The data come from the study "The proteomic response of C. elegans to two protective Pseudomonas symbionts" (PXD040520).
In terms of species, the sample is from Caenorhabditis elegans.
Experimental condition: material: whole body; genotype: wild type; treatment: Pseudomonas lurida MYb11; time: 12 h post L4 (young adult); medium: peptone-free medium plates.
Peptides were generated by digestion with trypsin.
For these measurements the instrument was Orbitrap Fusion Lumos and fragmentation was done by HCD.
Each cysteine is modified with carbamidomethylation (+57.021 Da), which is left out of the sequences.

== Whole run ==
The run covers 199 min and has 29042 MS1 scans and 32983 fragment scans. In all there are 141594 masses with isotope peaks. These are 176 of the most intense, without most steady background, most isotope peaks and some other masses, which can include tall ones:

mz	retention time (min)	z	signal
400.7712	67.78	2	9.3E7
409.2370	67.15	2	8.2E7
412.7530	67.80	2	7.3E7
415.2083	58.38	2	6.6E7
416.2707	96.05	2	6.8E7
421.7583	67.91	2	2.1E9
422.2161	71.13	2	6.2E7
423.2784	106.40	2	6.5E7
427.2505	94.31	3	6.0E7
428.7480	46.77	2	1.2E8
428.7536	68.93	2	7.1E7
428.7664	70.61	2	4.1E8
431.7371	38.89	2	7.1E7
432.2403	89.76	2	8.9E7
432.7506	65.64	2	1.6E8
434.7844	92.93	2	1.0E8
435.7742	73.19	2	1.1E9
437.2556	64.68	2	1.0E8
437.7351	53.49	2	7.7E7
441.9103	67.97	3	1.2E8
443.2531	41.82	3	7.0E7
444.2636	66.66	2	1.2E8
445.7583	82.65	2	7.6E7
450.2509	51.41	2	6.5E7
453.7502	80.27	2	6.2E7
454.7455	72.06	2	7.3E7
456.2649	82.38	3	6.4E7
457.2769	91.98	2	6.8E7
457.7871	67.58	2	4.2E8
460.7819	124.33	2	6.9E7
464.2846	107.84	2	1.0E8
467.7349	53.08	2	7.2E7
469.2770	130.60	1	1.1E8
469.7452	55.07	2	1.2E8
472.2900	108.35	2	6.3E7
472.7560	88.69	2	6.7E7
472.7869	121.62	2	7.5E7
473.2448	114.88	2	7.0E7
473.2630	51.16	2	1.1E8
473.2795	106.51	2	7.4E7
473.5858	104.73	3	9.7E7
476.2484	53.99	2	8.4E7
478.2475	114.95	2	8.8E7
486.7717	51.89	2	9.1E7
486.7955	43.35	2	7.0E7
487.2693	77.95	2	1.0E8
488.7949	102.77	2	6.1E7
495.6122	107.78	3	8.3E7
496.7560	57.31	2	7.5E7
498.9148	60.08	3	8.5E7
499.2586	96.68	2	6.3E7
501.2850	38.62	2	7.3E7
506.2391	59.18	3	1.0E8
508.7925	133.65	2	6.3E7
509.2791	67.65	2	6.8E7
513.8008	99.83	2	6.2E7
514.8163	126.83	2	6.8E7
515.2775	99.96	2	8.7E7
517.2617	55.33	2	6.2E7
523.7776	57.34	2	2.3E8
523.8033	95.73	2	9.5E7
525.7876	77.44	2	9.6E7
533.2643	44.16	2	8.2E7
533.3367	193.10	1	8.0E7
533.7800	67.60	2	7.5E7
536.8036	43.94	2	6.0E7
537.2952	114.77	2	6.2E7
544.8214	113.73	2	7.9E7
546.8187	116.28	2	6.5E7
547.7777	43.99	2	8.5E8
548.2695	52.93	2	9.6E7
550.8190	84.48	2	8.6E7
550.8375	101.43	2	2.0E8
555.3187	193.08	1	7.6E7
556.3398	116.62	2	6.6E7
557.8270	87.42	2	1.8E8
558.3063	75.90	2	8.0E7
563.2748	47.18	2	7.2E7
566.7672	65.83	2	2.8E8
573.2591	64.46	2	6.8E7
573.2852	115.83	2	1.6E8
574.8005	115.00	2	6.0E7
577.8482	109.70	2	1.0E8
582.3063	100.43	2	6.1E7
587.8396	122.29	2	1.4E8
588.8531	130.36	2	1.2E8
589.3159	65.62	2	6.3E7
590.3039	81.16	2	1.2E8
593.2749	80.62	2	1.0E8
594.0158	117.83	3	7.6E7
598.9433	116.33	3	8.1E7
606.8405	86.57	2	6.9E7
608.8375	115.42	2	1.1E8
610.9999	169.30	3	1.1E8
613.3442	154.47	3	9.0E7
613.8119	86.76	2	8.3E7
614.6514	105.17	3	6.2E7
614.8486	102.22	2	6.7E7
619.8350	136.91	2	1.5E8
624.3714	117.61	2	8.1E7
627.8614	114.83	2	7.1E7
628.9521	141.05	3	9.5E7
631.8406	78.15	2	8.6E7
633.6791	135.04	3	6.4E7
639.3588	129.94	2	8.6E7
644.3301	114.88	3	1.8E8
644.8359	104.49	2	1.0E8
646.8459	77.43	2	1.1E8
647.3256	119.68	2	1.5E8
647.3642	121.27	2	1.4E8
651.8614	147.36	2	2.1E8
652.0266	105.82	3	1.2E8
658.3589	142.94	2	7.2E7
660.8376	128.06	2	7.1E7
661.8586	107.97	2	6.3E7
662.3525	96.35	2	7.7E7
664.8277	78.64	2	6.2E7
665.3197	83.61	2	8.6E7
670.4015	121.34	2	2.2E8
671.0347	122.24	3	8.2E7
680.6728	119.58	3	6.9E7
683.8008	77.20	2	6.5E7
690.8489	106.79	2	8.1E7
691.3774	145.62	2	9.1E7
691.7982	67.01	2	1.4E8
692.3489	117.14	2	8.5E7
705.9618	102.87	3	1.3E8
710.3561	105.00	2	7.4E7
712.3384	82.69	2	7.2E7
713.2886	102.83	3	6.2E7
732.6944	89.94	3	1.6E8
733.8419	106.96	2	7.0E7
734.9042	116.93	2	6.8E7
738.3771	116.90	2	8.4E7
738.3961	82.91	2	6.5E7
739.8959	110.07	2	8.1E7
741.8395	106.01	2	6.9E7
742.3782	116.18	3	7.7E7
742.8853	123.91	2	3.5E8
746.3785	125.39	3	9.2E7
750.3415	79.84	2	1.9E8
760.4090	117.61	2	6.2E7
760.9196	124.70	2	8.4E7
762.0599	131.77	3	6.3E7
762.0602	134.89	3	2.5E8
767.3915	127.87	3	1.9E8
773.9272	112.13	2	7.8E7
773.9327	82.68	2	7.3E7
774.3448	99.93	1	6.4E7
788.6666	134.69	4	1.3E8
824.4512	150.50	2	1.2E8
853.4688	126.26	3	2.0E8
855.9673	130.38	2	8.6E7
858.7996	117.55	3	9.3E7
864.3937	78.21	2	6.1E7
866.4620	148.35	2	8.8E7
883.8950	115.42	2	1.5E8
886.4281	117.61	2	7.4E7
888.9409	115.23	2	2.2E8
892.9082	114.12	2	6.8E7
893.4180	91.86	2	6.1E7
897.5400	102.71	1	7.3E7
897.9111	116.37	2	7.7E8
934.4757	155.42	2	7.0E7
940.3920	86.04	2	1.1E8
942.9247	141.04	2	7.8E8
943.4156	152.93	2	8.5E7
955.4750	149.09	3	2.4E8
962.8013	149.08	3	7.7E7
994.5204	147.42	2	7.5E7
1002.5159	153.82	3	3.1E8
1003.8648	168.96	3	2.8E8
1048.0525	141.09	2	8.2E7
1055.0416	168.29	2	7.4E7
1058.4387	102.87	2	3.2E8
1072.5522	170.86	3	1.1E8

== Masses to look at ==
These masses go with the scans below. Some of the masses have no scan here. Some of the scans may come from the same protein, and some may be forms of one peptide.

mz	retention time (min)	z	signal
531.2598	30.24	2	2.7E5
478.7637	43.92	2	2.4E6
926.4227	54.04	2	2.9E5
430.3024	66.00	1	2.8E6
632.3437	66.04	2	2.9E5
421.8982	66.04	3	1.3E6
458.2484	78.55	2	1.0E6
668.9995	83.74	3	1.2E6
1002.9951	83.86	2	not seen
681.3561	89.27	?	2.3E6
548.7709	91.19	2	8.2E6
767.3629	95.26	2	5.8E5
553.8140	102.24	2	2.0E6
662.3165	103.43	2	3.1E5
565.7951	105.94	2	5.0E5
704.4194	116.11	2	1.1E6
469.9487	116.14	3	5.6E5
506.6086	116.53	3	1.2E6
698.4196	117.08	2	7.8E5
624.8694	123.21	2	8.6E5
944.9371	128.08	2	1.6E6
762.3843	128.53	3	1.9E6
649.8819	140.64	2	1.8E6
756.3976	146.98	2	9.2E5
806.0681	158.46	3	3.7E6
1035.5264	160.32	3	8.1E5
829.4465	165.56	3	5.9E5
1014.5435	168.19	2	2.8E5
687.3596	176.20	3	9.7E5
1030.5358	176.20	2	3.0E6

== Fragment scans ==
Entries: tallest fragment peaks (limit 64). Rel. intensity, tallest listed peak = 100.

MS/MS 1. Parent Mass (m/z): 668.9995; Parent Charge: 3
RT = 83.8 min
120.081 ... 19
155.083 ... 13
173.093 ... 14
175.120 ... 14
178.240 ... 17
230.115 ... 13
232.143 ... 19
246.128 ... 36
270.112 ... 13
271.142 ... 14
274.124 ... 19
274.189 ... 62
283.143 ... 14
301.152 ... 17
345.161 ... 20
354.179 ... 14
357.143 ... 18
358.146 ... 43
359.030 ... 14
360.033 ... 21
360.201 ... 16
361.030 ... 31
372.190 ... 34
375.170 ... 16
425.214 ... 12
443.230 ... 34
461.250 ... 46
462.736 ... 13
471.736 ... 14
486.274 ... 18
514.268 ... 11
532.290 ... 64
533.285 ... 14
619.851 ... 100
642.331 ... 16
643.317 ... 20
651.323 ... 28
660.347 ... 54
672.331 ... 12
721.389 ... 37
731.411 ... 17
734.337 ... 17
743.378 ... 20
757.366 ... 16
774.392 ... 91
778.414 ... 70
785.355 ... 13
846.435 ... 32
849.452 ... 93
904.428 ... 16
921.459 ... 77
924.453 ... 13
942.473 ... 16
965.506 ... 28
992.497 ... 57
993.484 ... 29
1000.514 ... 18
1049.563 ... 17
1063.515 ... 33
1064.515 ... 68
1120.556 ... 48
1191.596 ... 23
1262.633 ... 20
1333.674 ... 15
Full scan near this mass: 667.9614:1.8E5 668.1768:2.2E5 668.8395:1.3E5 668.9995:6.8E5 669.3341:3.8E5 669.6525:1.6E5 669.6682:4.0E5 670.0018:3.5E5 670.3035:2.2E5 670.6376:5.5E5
Peptide call: ATQAATQAAAGAAFNQATQGR, 99%
Protein: Secretory carrier-associated membrane protein (scm-1, G5EED5)
Interpreted peaks:
imm. F 120.081
b(2)-H2O+ 155.083
b(2)+ 173.093
y(1)+ 175.120
TQ internal 230.115
y(2)+ 232.143
QAA internal 271.142
b(3)-H2O+ 283.143
b(3)+ 301.152
b(4)-H2O+ 354.179
y(3)+ 360.201
b(4)+ 372.190
b(5)-H2O+ 425.214
b(5)+ 443.230
y(4)+ 461.250
y(5)+ 532.290
y(6)-H2O+ 642.331
y(6)-NH3+ 643.317
y(6)+ 660.347
b(7)+ 672.331
b(8)+ 743.378
y(7)-NH3+ 757.366
y(7)+ 774.392
y(8)-NH3+ 904.428
y(8)+ 921.459
b(11)-H2O+ 924.453
b(11)+ 942.473
y(9)+ 992.497
y(11)+ 1120.556
y(12)+ 1191.596
y(13)+ 1262.633
y(14)+ 1333.674

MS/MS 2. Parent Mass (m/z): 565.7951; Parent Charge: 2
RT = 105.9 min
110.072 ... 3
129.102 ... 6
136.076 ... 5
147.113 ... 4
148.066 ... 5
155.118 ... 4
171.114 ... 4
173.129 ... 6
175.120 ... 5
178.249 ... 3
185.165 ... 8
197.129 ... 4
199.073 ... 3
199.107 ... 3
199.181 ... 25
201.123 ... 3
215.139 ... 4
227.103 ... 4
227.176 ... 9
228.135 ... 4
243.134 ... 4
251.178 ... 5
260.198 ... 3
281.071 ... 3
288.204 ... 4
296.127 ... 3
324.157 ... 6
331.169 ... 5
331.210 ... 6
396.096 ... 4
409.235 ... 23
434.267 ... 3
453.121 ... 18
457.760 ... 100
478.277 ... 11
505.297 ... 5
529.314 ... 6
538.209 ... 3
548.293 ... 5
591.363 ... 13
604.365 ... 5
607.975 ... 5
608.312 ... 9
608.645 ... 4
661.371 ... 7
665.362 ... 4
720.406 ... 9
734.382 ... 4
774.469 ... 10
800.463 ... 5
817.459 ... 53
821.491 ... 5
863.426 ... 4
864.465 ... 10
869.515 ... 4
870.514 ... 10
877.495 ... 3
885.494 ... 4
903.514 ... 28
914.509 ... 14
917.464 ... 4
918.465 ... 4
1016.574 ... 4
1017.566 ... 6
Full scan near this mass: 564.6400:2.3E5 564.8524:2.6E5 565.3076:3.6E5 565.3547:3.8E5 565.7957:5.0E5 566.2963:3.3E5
Peptide call: ESPPEIFGVR, 99%
Protein: Hemicentin (him-4, G5EG33)
Interpreted peaks:
y(1)+ 175.120
b(2)-H2O+ 199.073
PE-CO internal 199.107
EI-CO internal 215.139
PE internal 227.103
EI internal 243.134
b(3)-H2O+ 296.127
PPE internal 324.157
y(3)+ 331.210
y(7)++ 409.235
y(8)++ 457.760
y(4)+ 478.277
y(5)+ 591.363
y(6)+ 720.406
y(7)+ 817.459
y(8)+ 914.509

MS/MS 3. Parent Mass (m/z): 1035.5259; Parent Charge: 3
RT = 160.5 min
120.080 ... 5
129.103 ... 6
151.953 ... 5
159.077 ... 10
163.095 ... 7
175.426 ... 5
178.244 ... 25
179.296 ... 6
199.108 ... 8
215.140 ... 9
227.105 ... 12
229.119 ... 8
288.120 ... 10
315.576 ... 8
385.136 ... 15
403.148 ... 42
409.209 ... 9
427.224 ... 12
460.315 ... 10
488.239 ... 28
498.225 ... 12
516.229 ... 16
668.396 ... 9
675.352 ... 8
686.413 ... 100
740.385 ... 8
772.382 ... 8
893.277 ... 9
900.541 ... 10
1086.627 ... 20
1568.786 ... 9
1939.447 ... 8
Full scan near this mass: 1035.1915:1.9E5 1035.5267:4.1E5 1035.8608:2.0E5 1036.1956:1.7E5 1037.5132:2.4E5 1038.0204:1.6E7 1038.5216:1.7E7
Peptide call: TGEDIIGGPLFYHNTDTSVWTIPELSLK isolated at M+1, 90%
Protein: Hemicentin (him-4, G5EG33)
Interpreted peaks:
imm. F 120.080
y(1)-H2O+ 129.103
b(2)+ 159.077
PE-CO internal 199.108
TI internal 215.140
PE internal 227.105
DI internal 229.119
b(3)+ 288.120
b(4)-H2O+ 385.136
b(4)+ 403.148
PELS internal 427.224
y(4)+ 460.315
a(5)+ 488.239
b(5)-H2O+ 498.225
b(5)+ 516.229
y(6)-H2O+ 668.396
y(6)+ 686.413
PLFYHN internal 772.382
y(8)+ 900.541
y(9)+ 1086.627

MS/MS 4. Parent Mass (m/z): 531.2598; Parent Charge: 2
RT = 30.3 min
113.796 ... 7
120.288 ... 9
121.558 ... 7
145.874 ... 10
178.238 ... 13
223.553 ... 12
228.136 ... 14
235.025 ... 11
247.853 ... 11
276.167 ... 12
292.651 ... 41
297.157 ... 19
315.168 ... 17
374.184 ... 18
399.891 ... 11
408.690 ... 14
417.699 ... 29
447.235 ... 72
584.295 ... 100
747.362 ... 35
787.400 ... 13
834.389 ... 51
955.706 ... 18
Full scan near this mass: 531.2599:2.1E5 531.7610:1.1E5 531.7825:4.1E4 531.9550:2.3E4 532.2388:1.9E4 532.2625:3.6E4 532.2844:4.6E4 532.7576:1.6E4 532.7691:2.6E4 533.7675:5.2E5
Peptide call: GGLSYHGNTR, 99%
Protein: Uncharacterized protein C44B7.5 (C44B7.5, Q18594)
Interpreted peaks:
b(3)+ 228.136
y(2)+ 276.167
y(5)++ 292.651
b(4)-H2O+ 297.157
b(4)+ 315.168
y(6)++ 374.184
y(7)-H2O++ 408.690
y(7)++ 417.699
y(4)+ 447.235
y(5)+ 584.295
y(6)+ 747.362
y(7)+ 834.389

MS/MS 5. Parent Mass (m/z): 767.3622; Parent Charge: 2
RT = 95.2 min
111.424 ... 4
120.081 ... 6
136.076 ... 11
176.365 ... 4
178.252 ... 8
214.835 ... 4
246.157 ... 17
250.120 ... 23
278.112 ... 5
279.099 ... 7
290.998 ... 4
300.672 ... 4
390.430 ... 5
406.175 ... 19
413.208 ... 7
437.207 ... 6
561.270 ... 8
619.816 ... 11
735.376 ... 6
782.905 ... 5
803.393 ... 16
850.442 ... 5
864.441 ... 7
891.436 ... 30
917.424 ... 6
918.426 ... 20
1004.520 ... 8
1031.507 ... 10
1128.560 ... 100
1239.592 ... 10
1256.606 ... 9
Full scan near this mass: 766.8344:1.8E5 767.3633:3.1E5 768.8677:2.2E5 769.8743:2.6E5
Peptide call: NYQPIDLEAEDAR, 99%
Protein: Hemicentin (him-4, G5EG33)
Interpreted peaks:
imm. Y 136.076
y(2)+ 246.157
a(2)+ 250.120
b(2)+ 278.112
b(3)+ 406.175
y(5)+ 561.270
y(7)+ 803.393
y(8)+ 918.426
y(9)+ 1031.507
y(10)+ 1128.560
y(11)-NH3+ 1239.592

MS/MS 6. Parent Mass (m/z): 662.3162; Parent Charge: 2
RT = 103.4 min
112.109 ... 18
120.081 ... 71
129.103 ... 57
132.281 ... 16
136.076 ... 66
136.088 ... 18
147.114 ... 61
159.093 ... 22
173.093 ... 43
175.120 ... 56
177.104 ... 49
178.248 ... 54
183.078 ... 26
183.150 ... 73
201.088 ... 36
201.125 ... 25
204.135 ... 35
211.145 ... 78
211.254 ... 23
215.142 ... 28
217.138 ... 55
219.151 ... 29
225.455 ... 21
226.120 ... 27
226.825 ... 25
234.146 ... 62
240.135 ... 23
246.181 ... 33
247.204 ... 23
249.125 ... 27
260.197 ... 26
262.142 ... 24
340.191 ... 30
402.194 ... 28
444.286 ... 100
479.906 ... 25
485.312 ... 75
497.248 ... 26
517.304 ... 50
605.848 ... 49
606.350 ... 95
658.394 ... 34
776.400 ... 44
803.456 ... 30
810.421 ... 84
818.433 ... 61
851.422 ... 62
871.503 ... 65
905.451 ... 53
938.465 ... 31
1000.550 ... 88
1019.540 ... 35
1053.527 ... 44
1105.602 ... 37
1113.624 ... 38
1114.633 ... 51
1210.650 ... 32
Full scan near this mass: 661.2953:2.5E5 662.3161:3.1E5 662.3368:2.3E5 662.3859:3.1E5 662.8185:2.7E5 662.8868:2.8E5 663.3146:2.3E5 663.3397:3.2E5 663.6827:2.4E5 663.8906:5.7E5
Peptide call: EAAFECVAEIGK, 90%
Protein: V-type proton ATPase 116 kDa subunit a 4 (vha-7, B2MZD0)
Interpreted peaks:
imm. F 120.081
y(1)-H2O+ 129.103
y(1)+ 147.114
a(2)+ 173.093
b(2)-H2O+ 183.078
b(2)+ 201.088
y(2)+ 204.135
y(5)+ 517.304
y(7)+ 776.400
y(8)+ 905.451

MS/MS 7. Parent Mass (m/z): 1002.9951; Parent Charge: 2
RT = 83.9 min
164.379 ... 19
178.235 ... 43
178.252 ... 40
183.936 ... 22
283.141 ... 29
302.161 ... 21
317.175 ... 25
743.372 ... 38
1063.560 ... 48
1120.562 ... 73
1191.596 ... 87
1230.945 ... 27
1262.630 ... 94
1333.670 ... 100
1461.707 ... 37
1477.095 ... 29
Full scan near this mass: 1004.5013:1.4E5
The same neutral mass as scan 1, in a different charge state and at about the same time. Shared peaks include scan 1's b(8)+, y(11)+, y(12)+, y(13)+ and y(14)+.
Peptide call: ATQAATQAAAGAAFNQATQGR, 90%
Protein: Secretory carrier-associated membrane protein (scm-1, G5EED5)
Interpreted peaks:
b(3)-H2O+ 283.141
b(8)+ 743.372
y(11)+ 1120.562
y(12)+ 1191.596
y(13)+ 1262.630
y(14)+ 1333.670

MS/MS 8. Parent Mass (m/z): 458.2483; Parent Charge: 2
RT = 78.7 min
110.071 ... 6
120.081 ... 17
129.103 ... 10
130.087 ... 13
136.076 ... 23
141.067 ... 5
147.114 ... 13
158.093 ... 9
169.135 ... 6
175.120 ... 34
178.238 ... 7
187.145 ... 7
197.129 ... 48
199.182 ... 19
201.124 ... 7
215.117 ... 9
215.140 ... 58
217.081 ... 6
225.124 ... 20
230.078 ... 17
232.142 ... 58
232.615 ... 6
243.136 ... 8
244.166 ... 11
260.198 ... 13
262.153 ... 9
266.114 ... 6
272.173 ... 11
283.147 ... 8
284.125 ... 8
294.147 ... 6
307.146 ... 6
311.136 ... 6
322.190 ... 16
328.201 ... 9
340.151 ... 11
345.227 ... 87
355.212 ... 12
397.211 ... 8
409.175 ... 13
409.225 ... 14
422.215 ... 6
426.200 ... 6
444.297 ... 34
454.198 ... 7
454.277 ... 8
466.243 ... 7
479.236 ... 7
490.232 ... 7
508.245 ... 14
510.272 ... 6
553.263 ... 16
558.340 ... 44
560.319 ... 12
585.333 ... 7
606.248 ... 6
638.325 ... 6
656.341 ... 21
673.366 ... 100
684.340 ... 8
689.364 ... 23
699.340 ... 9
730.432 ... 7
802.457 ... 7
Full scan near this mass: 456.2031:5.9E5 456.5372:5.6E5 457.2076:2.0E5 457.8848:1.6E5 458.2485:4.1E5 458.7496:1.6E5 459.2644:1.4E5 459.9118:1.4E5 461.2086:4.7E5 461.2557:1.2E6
Peptide call: ELDNVLGR, 99%
Protein: Intermediate filament protein ifa-4 (ifa-4, P90900)
Interpreted peaks:
y(1)-NH3+ 158.093
y(1)+ 175.120
y(2)-NH3+ 215.117
a(2)+ 215.140
b(2)-H2O+ 225.124
DN internal 230.078
y(2)+ 232.142
b(2)+ 243.136
y(3)-NH3+ 328.201
b(3)-H2O+ 340.151
y(3)+ 345.227
y(4)+ 444.297
b(4)-H2O+ 454.198
b(5)-H2O+ 553.263
y(5)+ 558.340
y(6)-NH3+ 656.341
y(6)+ 673.366

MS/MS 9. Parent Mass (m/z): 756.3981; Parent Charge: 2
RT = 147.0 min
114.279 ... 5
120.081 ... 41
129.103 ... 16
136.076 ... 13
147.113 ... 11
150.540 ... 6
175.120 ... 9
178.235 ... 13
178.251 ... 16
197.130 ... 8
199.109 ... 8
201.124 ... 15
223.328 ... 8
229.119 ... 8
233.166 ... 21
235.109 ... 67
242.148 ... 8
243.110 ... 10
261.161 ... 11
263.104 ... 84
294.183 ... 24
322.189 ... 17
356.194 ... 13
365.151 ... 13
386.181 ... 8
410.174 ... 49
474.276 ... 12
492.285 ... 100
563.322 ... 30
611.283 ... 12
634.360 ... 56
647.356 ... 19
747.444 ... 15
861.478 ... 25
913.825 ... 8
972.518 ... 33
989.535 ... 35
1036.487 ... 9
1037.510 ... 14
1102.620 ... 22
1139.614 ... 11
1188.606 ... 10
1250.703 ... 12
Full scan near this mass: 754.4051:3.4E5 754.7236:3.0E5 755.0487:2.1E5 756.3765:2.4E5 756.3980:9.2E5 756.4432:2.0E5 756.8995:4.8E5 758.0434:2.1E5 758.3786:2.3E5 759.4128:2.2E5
Peptide call: DFFIQNIAAPTFK, 99%
Protein: Hemicentin (him-4, G5EG33)
Interpreted peaks:
imm. F 120.081
y(1)-H2O+ 129.103
y(1)+ 147.113
PT internal 199.109
FI-CO internal 233.166
a(2)+ 235.109
QN internal 243.110
FI internal 261.161
b(2)+ 263.104
y(2)+ 294.183
IQN internal 356.194
b(3)+ 410.174
y(4)-H2O+ 474.276
y(4)+ 492.285
y(5)+ 563.322
y(6)+ 634.360
y(7)+ 747.444
y(9)-NH3+ 972.518

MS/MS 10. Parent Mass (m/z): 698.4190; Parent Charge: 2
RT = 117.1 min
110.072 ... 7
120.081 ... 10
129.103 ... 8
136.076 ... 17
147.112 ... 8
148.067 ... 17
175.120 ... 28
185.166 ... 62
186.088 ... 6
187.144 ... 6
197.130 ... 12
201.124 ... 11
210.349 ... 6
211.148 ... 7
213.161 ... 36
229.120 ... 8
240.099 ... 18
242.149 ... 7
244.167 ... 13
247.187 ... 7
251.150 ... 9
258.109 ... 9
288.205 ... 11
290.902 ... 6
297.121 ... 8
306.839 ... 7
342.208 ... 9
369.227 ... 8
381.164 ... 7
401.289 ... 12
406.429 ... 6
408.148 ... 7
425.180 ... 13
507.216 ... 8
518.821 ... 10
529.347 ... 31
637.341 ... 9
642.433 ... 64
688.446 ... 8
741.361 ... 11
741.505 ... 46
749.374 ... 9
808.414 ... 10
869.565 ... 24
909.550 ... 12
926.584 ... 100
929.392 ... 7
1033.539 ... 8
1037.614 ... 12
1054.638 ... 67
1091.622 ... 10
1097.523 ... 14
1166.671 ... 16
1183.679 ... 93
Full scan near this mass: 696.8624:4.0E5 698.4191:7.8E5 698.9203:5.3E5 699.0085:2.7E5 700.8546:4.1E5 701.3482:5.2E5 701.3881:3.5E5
Peptide call: IVEQGQVLQILR, 99%
Protein: Hemicentin (him-4, G5EG33)
Interpreted peaks:
y(1)+ 175.120
a(2)+ 185.166
QG internal 186.088
VE-CO internal 201.124
b(2)+ 213.161
VE internal 229.120
EQ-H2O internal 240.099
LQ internal 242.149
EQ internal 258.109
y(2)+ 288.205
b(3)+ 342.208
y(3)+ 401.289
y(4)+ 529.347
b(6)-H2O+ 637.341
y(5)+ 642.433
y(6)+ 741.505
y(7)+ 869.565
y(8)-NH3+ 909.550
y(8)+ 926.584
y(9)-NH3+ 1037.614
y(9)+ 1054.638
b(10)-NH3+ 1091.622
y(10)-NH3+ 1166.671
y(10)+ 1183.679

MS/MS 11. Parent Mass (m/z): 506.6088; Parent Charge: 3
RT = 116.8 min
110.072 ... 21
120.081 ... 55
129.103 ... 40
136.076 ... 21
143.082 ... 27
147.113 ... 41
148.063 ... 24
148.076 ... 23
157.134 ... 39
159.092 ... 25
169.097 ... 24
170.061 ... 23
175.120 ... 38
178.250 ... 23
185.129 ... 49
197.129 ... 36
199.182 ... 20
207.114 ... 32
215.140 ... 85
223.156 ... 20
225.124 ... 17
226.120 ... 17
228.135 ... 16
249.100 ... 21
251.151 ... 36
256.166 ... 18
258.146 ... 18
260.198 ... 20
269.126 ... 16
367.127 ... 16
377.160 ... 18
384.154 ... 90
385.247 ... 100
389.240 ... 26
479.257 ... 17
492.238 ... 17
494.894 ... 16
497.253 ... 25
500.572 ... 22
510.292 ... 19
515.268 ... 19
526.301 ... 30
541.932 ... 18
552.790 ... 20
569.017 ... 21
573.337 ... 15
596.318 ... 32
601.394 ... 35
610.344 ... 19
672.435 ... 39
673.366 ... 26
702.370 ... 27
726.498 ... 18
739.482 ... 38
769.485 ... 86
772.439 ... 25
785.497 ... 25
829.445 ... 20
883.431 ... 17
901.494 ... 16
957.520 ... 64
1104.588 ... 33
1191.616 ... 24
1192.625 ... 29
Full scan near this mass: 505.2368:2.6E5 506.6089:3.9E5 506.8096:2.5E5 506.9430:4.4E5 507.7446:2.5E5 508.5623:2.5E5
Peptide call: IAAASFGQVFHLEK, 99%
Protein: Hemicentin (him-4, G5EG33)
Interpreted peaks:
imm. H 110.072
imm. F 120.081
y(1)-H2O+ 129.103
y(1)+ 147.113
a(2)+ 157.134
b(2)+ 185.129
b(3)+ 256.166
y(2)-H2O+ 258.146
y(3)+ 389.240
y(8)++ 479.257
y(4)+ 526.301
y(9)++ 552.790
y(10)++ 596.318
y(5)+ 673.366
y(6)+ 772.439
y(8)+ 957.520
y(9)+ 1104.588
y(10)+ 1191.616
y(10)+ isotope 1192.625

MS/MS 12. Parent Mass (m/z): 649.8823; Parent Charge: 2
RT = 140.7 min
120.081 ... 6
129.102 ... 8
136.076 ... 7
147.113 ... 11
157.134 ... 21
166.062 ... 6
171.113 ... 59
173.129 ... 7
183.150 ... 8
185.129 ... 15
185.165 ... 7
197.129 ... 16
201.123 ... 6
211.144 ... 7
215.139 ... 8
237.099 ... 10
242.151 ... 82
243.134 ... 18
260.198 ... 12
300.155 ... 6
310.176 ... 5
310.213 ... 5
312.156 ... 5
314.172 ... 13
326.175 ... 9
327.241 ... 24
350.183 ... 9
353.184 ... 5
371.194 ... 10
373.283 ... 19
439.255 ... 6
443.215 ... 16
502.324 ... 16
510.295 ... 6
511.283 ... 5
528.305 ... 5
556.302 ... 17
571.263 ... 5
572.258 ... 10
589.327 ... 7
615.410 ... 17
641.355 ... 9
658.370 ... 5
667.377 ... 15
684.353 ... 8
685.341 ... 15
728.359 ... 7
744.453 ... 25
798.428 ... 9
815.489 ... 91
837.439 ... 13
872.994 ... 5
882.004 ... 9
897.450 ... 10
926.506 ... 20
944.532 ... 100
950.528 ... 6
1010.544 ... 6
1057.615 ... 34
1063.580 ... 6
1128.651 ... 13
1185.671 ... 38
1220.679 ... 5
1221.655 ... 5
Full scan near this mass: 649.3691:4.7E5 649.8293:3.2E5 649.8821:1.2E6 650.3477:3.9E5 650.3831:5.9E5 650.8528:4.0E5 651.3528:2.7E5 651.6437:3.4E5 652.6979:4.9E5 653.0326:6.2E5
Peptide call: LGALEAEIELLK, 99%
Protein: Intermediate filament protein ifa-4 (ifa-4, P90900)
Interpreted peaks:
y(1)-H2O+ 129.102
y(1)+ 147.113
AL-CO internal 157.134
b(2)+ 171.113
AL internal 185.129
LE-CO internal 215.139
b(3)+ 242.151
LE internal 243.134
y(2)+ 260.198
ALE internal 314.172
GALE internal 371.194
y(3)+ 373.283
LEAE internal 443.215
y(4)+ 502.324
y(5)+ 615.410
b(7)+ 684.353
y(6)+ 744.453
y(7)+ 815.489
y(8)+ 944.532
y(9)+ 1057.615
y(10)+ 1128.651
y(11)+ 1185.671

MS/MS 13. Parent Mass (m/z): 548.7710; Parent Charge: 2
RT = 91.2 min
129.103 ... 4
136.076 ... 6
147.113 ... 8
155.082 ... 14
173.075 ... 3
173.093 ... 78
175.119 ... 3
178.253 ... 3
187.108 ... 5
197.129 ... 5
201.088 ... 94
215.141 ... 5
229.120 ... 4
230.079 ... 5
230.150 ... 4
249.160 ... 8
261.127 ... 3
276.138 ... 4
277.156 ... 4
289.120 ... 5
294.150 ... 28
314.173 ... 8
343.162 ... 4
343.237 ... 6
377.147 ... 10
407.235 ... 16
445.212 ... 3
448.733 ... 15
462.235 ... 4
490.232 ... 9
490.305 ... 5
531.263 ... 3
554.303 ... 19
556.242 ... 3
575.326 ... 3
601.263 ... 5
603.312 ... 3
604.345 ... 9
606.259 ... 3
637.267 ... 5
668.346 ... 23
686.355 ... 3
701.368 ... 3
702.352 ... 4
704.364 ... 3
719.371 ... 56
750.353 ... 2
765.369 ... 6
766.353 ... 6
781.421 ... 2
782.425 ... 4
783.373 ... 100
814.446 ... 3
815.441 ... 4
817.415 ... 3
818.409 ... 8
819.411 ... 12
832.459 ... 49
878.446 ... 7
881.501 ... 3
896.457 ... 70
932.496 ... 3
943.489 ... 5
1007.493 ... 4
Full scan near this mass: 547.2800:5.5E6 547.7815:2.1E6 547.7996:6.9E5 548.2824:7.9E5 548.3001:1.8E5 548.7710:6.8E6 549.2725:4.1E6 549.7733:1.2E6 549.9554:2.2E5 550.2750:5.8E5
Peptide call: none found

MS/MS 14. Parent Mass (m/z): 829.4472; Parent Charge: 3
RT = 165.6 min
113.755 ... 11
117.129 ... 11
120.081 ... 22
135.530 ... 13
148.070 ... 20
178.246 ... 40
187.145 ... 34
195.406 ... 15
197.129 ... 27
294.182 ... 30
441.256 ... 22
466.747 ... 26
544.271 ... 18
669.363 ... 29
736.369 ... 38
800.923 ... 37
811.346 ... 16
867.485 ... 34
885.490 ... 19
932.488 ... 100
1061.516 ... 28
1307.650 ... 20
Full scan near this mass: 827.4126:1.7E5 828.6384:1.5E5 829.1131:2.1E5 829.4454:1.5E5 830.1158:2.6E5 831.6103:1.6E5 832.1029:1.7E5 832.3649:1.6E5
Peptide call: TLTLDVLEPPVFVEPVFEANQK isolated at M+1, 60%
Protein: Hemicentin (him-4, G5EG33), if the peptide is right
Interpreted peaks:
imm. F 120.081
a(2)+ 187.145
b(2)-H2O+ 197.129
PPV internal 294.182
y(8)++ 466.747
PPVFVE internal 669.363
y(6)+ 736.369
y(14)++ 800.923
b(8)-H2O+ 867.485
b(8)+ 885.490
y(8)+ 932.488
y(9)+ 1061.516
y(11)+ 1307.650

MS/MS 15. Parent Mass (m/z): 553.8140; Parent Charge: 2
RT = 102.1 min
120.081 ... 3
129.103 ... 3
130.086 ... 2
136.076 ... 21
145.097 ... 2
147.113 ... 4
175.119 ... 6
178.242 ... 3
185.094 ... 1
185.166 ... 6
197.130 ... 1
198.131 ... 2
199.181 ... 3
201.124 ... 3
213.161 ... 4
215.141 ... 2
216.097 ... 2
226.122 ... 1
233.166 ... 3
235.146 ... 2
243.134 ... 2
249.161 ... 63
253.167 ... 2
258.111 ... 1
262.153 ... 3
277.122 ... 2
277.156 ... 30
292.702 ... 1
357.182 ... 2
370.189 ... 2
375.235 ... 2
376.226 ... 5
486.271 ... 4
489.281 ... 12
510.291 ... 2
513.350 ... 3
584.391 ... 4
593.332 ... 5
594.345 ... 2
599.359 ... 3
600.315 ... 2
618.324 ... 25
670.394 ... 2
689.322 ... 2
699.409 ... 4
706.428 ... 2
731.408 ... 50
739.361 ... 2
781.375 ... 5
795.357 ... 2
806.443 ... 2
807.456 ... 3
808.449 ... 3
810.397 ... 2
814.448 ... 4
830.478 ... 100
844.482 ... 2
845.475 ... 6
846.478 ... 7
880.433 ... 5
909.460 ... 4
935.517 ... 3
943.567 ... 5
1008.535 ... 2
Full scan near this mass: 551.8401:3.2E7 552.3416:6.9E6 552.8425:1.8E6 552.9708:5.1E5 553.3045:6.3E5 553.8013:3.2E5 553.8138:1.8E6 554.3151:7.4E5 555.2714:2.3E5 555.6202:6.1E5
Peptide call: YIVLENISR, 99%
Protein: Intermediate filament protein ifa-4 (ifa-4, P90900)
Interpreted peaks:
imm. Y 136.076
y(1)+ 175.119
IV-CO internal 185.166
IS internal 201.124
IV internal 213.161
LE-CO internal 215.141
LE internal 243.134
a(2)+ 249.161
y(2)+ 262.153
b(2)+ 277.156
y(3)+ 375.235
b(3)+ 376.226
y(4)+ 489.281
y(5)-H2O+ 600.315
y(5)+ 618.324
y(6)+ 731.408
y(7)+ 830.478
b(7)+ 845.475
y(8)+ 943.567

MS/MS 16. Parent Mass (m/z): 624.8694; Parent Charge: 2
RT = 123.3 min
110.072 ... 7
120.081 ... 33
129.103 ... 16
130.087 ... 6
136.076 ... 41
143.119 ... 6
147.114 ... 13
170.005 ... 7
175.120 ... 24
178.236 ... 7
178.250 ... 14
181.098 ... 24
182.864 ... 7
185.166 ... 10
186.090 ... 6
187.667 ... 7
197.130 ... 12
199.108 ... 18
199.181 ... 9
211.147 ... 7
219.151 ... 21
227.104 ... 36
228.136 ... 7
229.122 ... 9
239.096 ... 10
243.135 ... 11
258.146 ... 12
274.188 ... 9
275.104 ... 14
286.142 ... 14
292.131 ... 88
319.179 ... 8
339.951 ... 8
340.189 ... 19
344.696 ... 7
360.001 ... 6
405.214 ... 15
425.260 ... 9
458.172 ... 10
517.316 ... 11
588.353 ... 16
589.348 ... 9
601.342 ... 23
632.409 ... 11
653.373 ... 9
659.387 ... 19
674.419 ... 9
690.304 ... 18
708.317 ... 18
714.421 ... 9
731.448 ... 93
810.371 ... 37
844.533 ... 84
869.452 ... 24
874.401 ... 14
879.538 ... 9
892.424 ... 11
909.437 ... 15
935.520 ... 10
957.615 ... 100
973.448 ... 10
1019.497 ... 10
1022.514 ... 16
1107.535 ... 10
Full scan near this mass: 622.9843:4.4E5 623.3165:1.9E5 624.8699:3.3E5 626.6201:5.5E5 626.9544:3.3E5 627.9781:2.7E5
Peptide call: YQILGTTLAIR, 99%
Protein: Hemicentin (him-4, G5EG33)
Interpreted peaks:
imm. Y 136.076
y(1)+ 175.120
b(2)-NH3+ 275.104
b(2)+ 292.131
b(3)+ 405.214
y(6)+ 674.419
y(7)-NH3+ 714.421
y(7)+ 731.448
y(8)+ 844.533
y(9)+ 957.615

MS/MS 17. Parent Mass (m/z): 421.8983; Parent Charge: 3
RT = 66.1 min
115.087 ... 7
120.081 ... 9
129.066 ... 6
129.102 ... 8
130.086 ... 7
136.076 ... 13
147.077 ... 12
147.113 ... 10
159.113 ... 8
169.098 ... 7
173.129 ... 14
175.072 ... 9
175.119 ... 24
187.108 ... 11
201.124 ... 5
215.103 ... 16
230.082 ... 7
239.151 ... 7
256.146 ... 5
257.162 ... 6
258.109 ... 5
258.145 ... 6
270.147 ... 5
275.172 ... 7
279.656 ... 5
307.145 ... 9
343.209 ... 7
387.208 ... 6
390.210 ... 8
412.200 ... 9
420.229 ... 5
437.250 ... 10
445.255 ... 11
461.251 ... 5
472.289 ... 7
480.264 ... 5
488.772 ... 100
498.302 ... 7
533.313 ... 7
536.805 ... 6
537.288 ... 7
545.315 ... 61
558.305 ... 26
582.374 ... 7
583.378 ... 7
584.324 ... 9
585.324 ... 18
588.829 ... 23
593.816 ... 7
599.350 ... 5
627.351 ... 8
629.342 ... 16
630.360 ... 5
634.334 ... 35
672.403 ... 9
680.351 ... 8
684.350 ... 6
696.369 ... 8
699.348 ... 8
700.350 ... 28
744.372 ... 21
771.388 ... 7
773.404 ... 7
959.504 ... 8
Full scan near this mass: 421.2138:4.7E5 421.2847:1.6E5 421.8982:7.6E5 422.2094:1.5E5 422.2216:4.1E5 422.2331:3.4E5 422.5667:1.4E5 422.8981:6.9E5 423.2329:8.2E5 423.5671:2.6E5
Peptide call: SSISVRPTFNR, 99%
Protein: Intermediate filament protein ifa-4 (ifa-4, P90900)
Interpreted peaks:
imm. F 120.081
a(2)+ 147.077
SV-CO internal 159.113
SV-H2O internal 169.098
SI-CO internal 173.129
b(2)+ 175.072
y(1)+ 175.119
SV internal 187.108
SI internal 201.124
b(3)-H2O+ 270.147
SVR internal 343.209
y(6)-NH3++ 387.208
y(7)++ 445.255
y(8)-NH3++ 480.264
y(8)++ 488.772
y(9)-NH3++ 536.805
y(9)++ 545.315
y(10)++ 588.829
b(6)+ 630.360
y(5)+ 634.334
y(6)-NH3+ 773.404
y(8)-NH3+ 959.504
Likely also present: AADFYVR, charge 2, m/z 421.21; its peaks: b(3)+ 258.109, y(3)+ 437.250, y(4)+ 584.324, y(5)+ 699.348

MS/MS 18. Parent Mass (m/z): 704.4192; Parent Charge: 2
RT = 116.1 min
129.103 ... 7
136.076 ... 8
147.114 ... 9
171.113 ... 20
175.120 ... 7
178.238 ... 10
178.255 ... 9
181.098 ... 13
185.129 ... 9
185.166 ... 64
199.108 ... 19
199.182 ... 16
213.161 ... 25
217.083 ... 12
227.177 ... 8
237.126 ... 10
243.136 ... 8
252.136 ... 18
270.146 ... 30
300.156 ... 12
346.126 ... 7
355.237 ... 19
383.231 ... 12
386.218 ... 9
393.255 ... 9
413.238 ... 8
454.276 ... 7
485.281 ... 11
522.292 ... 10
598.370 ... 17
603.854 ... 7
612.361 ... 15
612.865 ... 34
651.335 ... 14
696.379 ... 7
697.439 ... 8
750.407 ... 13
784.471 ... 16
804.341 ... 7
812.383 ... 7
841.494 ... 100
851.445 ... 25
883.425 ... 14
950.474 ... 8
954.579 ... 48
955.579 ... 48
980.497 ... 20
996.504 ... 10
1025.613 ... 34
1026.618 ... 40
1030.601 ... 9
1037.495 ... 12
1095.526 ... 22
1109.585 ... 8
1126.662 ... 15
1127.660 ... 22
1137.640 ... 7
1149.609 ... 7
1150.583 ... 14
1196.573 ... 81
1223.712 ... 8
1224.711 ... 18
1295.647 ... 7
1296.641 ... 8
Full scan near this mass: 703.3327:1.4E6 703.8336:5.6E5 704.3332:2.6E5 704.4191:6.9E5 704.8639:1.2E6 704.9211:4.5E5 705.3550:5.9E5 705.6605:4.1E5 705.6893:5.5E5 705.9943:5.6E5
Peptide call: IAPTAIGSVIVGGPR, 99%
Protein: Hemicentin (him-4, G5EG33)
Interpreted peaks:
y(1)+ 175.120
b(2)+ 185.129
APT-H2O internal 252.136
APT internal 270.146
a(4)+ 355.237
b(4)+ 383.231
y(4)+ 386.218
y(5)+ 485.281
y(6)+ 598.370
y(13)-NH3++ 603.854
y(13)++ 612.361
y(7)+ 697.439
y(8)+ 784.471
y(9)+ 841.494
y(10)+ 954.579
y(10)+ isotope 955.579
y(11)+ 1025.613
y(11)+ isotope 1026.618
y(12)+ 1126.662
y(13)+ 1223.712
Likely also present: GLELIASENFTSK, charge 2, m/z 704.87; its peaks: y(1)+ 147.114, b(2)+ 171.113, b(3)+ 300.156, y(7)+ 812.383, y(8)+ 883.425, y(9)+ 996.504, y(10)+ 1109.585

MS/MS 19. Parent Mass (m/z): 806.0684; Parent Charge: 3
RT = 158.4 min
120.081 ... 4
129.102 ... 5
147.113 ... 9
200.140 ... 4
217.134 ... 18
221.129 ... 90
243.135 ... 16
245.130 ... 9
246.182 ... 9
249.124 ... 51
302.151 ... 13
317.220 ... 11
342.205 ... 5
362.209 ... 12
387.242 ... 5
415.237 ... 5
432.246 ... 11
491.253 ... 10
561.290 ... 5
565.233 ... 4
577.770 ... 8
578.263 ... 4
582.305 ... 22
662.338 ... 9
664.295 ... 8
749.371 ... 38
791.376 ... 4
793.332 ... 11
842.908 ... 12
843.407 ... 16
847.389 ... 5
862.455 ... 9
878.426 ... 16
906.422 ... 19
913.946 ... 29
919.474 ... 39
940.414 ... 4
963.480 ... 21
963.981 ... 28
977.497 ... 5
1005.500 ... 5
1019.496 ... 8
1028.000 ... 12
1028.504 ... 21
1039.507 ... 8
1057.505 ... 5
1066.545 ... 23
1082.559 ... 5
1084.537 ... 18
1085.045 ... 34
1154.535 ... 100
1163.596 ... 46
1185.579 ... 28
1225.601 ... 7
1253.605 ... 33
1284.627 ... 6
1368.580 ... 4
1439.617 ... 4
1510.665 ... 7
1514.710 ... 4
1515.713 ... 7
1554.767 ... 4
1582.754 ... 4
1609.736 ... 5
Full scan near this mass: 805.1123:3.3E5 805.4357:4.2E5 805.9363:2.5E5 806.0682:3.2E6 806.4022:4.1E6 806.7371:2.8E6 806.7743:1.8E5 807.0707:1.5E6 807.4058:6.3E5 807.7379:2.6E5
Peptide call: not identified

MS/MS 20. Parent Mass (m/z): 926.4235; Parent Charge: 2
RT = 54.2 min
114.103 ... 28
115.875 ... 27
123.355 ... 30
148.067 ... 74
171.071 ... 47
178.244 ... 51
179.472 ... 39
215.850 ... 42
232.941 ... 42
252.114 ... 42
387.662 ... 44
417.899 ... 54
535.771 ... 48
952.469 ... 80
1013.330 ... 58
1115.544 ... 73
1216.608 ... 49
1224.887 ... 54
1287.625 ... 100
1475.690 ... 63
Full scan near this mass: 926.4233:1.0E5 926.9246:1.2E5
Peptide call: TM(+15.99)QSTATYGSTISSGTSR, 60%
Protein: Intermediate filament protein ifa-4 (ifa-4, P90900), if the peptide is right
Interpreted peaks:
y(10)+ 952.469
y(11)+ 1115.544
y(13)+ 1287.625
y(15)+ 1475.690

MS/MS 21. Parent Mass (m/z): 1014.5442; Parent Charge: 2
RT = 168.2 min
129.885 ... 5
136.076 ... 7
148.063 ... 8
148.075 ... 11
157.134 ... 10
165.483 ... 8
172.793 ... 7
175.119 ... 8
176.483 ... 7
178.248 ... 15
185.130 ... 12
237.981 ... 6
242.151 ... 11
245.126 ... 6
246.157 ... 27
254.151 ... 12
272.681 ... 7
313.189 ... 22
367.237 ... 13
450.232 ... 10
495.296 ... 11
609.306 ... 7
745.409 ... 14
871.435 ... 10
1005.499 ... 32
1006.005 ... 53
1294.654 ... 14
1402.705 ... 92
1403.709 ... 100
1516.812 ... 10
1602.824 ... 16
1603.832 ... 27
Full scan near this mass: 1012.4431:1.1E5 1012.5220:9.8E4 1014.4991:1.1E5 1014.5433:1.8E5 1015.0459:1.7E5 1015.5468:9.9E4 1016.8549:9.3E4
Peptide call: ALQISLPSSFIYVFTDAR, 90%
Protein: Hemicentin (him-4, G5EG33)
Interpreted peaks:
imm. Y 136.076
a(2)+ 157.134
y(1)+ 175.119
b(2)+ 185.130
y(2)+ 246.157
b(3)+ 313.189
b(5)-H2O+ 495.296
y(5)+ 609.306
y(7)+ 871.435
y(12)+ 1402.705
y(12)+ isotope 1403.709
y(14)+ 1602.824
y(14)+ isotope 1603.832

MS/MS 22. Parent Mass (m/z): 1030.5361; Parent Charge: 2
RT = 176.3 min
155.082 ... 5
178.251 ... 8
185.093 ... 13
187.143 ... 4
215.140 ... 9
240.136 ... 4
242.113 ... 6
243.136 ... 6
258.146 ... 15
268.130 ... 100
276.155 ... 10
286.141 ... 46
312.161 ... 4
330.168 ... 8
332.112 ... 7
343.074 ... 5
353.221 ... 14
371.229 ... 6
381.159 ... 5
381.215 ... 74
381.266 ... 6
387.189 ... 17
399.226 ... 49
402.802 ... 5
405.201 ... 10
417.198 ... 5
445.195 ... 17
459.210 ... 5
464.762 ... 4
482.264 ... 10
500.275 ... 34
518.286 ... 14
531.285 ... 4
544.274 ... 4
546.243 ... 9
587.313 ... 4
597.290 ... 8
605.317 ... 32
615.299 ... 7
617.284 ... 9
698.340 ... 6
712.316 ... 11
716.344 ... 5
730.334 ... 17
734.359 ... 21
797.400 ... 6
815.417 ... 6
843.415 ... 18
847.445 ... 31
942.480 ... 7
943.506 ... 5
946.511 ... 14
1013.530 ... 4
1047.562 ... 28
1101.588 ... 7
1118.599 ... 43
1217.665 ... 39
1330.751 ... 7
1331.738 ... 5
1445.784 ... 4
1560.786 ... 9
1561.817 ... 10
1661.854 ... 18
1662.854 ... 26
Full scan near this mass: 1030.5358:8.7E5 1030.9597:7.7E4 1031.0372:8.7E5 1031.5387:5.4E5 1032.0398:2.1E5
Peptide call: (+42.01)-AATITDDIVATVLESIEEK, 99%
Protein: Serine/threonine-protein phosphatase 5 (pph-5, Q9NES8)
Interpreted peaks:
b(2)+ 185.093
TI-CO internal 187.143
TI internal 215.140
LE internal 243.136
a(3)+ 258.146
b(3)-H2O+ 268.130
y(2)+ 276.155
b(3)+ 286.141
ITD internal 330.168
TDD internal 332.112
a(4)+ 371.229
b(4)-H2O+ 381.215
y(3)-H2O+ 387.189
b(4)+ 399.226
y(3)+ 405.201
ITDD internal 445.195
ESIE internal 459.210
b(5)-H2O+ 482.264
b(5)+ 500.275
y(4)+ 518.286
y(5)-H2O+ 587.313
b(6)-H2O+ 597.290
y(5)+ 605.317
b(6)+ 615.299
b(7)-H2O+ 712.316
y(6)-H2O+ 716.344
b(7)+ 730.334
y(6)+ 734.359
a(8)+ 815.417
b(8)+ 843.415
y(7)+ 847.445
b(9)+ 942.480
y(8)+ 946.511
b(10)+ 1013.530
y(9)+ 1047.562
y(10)+ 1118.599
y(11)+ 1217.665
y(12)+ 1330.751
y(13)+ 1445.784
y(15)+ 1661.854
y(15)+ isotope 1662.854

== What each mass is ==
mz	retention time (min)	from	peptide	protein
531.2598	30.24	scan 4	GGLSYHGNTR	C44B7.5
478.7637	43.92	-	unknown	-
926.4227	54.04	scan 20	TM(+15.99)QSTATYGSTISSGTSR (uncertain)	ifa-4, if the peptide is right
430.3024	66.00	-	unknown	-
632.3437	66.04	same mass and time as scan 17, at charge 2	SSISVRPTFNR	ifa-4
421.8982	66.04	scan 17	SSISVRPTFNR	ifa-4
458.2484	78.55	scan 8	ELDNVLGR	ifa-4
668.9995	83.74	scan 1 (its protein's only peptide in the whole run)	ATQAATQAAAGAAFNQATQGR	scm-1 (rests on one peptide)
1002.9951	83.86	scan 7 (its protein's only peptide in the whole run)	ATQAATQAAAGAAFNQATQGR	scm-1 (rests on one peptide)
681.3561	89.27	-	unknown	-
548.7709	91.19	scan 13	unknown	-
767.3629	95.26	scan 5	NYQPIDLEAEDAR	him-4
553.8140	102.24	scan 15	YIVLENISR	ifa-4
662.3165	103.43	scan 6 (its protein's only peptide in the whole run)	EAAFECVAEIGK	vha-7 (rests on one peptide)
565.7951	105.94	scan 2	ESPPEIFGVR	him-4
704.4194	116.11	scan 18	IAPTAIGSVIVGGPR	him-4
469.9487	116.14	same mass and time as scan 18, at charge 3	IAPTAIGSVIVGGPR	him-4
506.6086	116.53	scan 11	IAAASFGQVFHLEK	him-4
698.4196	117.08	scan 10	IVEQGQVLQILR	him-4
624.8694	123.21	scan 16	YQILGTTLAIR	him-4
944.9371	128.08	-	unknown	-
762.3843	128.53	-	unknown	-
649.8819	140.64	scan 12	LGALEAEIELLK	ifa-4
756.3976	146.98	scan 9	DFFIQNIAAPTFK	him-4
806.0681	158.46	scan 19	unknown	-
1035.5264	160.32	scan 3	TGEDIIGGPLFYHNTDTSVWTIPELSLK isolated at M+1	him-4
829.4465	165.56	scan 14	TLTLDVLEPPVFVEPVFEANQK isolated at M+1 (uncertain)	him-4, if the peptide is right
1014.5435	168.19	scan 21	ALQISLPSSFIYVFTDAR	him-4
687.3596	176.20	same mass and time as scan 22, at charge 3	(+42.01)-AATITDDIVATVLESIEEK	pph-5
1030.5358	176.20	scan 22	(+42.01)-AATITDDIVATVLESIEEK	pph-5

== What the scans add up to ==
- Scans 2, 3, 5, 9, 10, 11, 16, 18 and 21: 9 peptides of Hemicentin (him-4, G5EG33). These scans cover residues 124-141, 184-197, 417-431, 465-492, 518-527, 1817-1829, 2229-2241, 3816-3827 and 4457-4467 of its 5198 residues. Scan 14 may belong here too.
- Scans 8, 12, 15 and 17: 4 peptides of Intermediate filament protein ifa-4 (ifa-4, P90900). These scans cover residues 8-18, 172-191 and 479-487 of its 575 residues. Scan 20 may belong here too.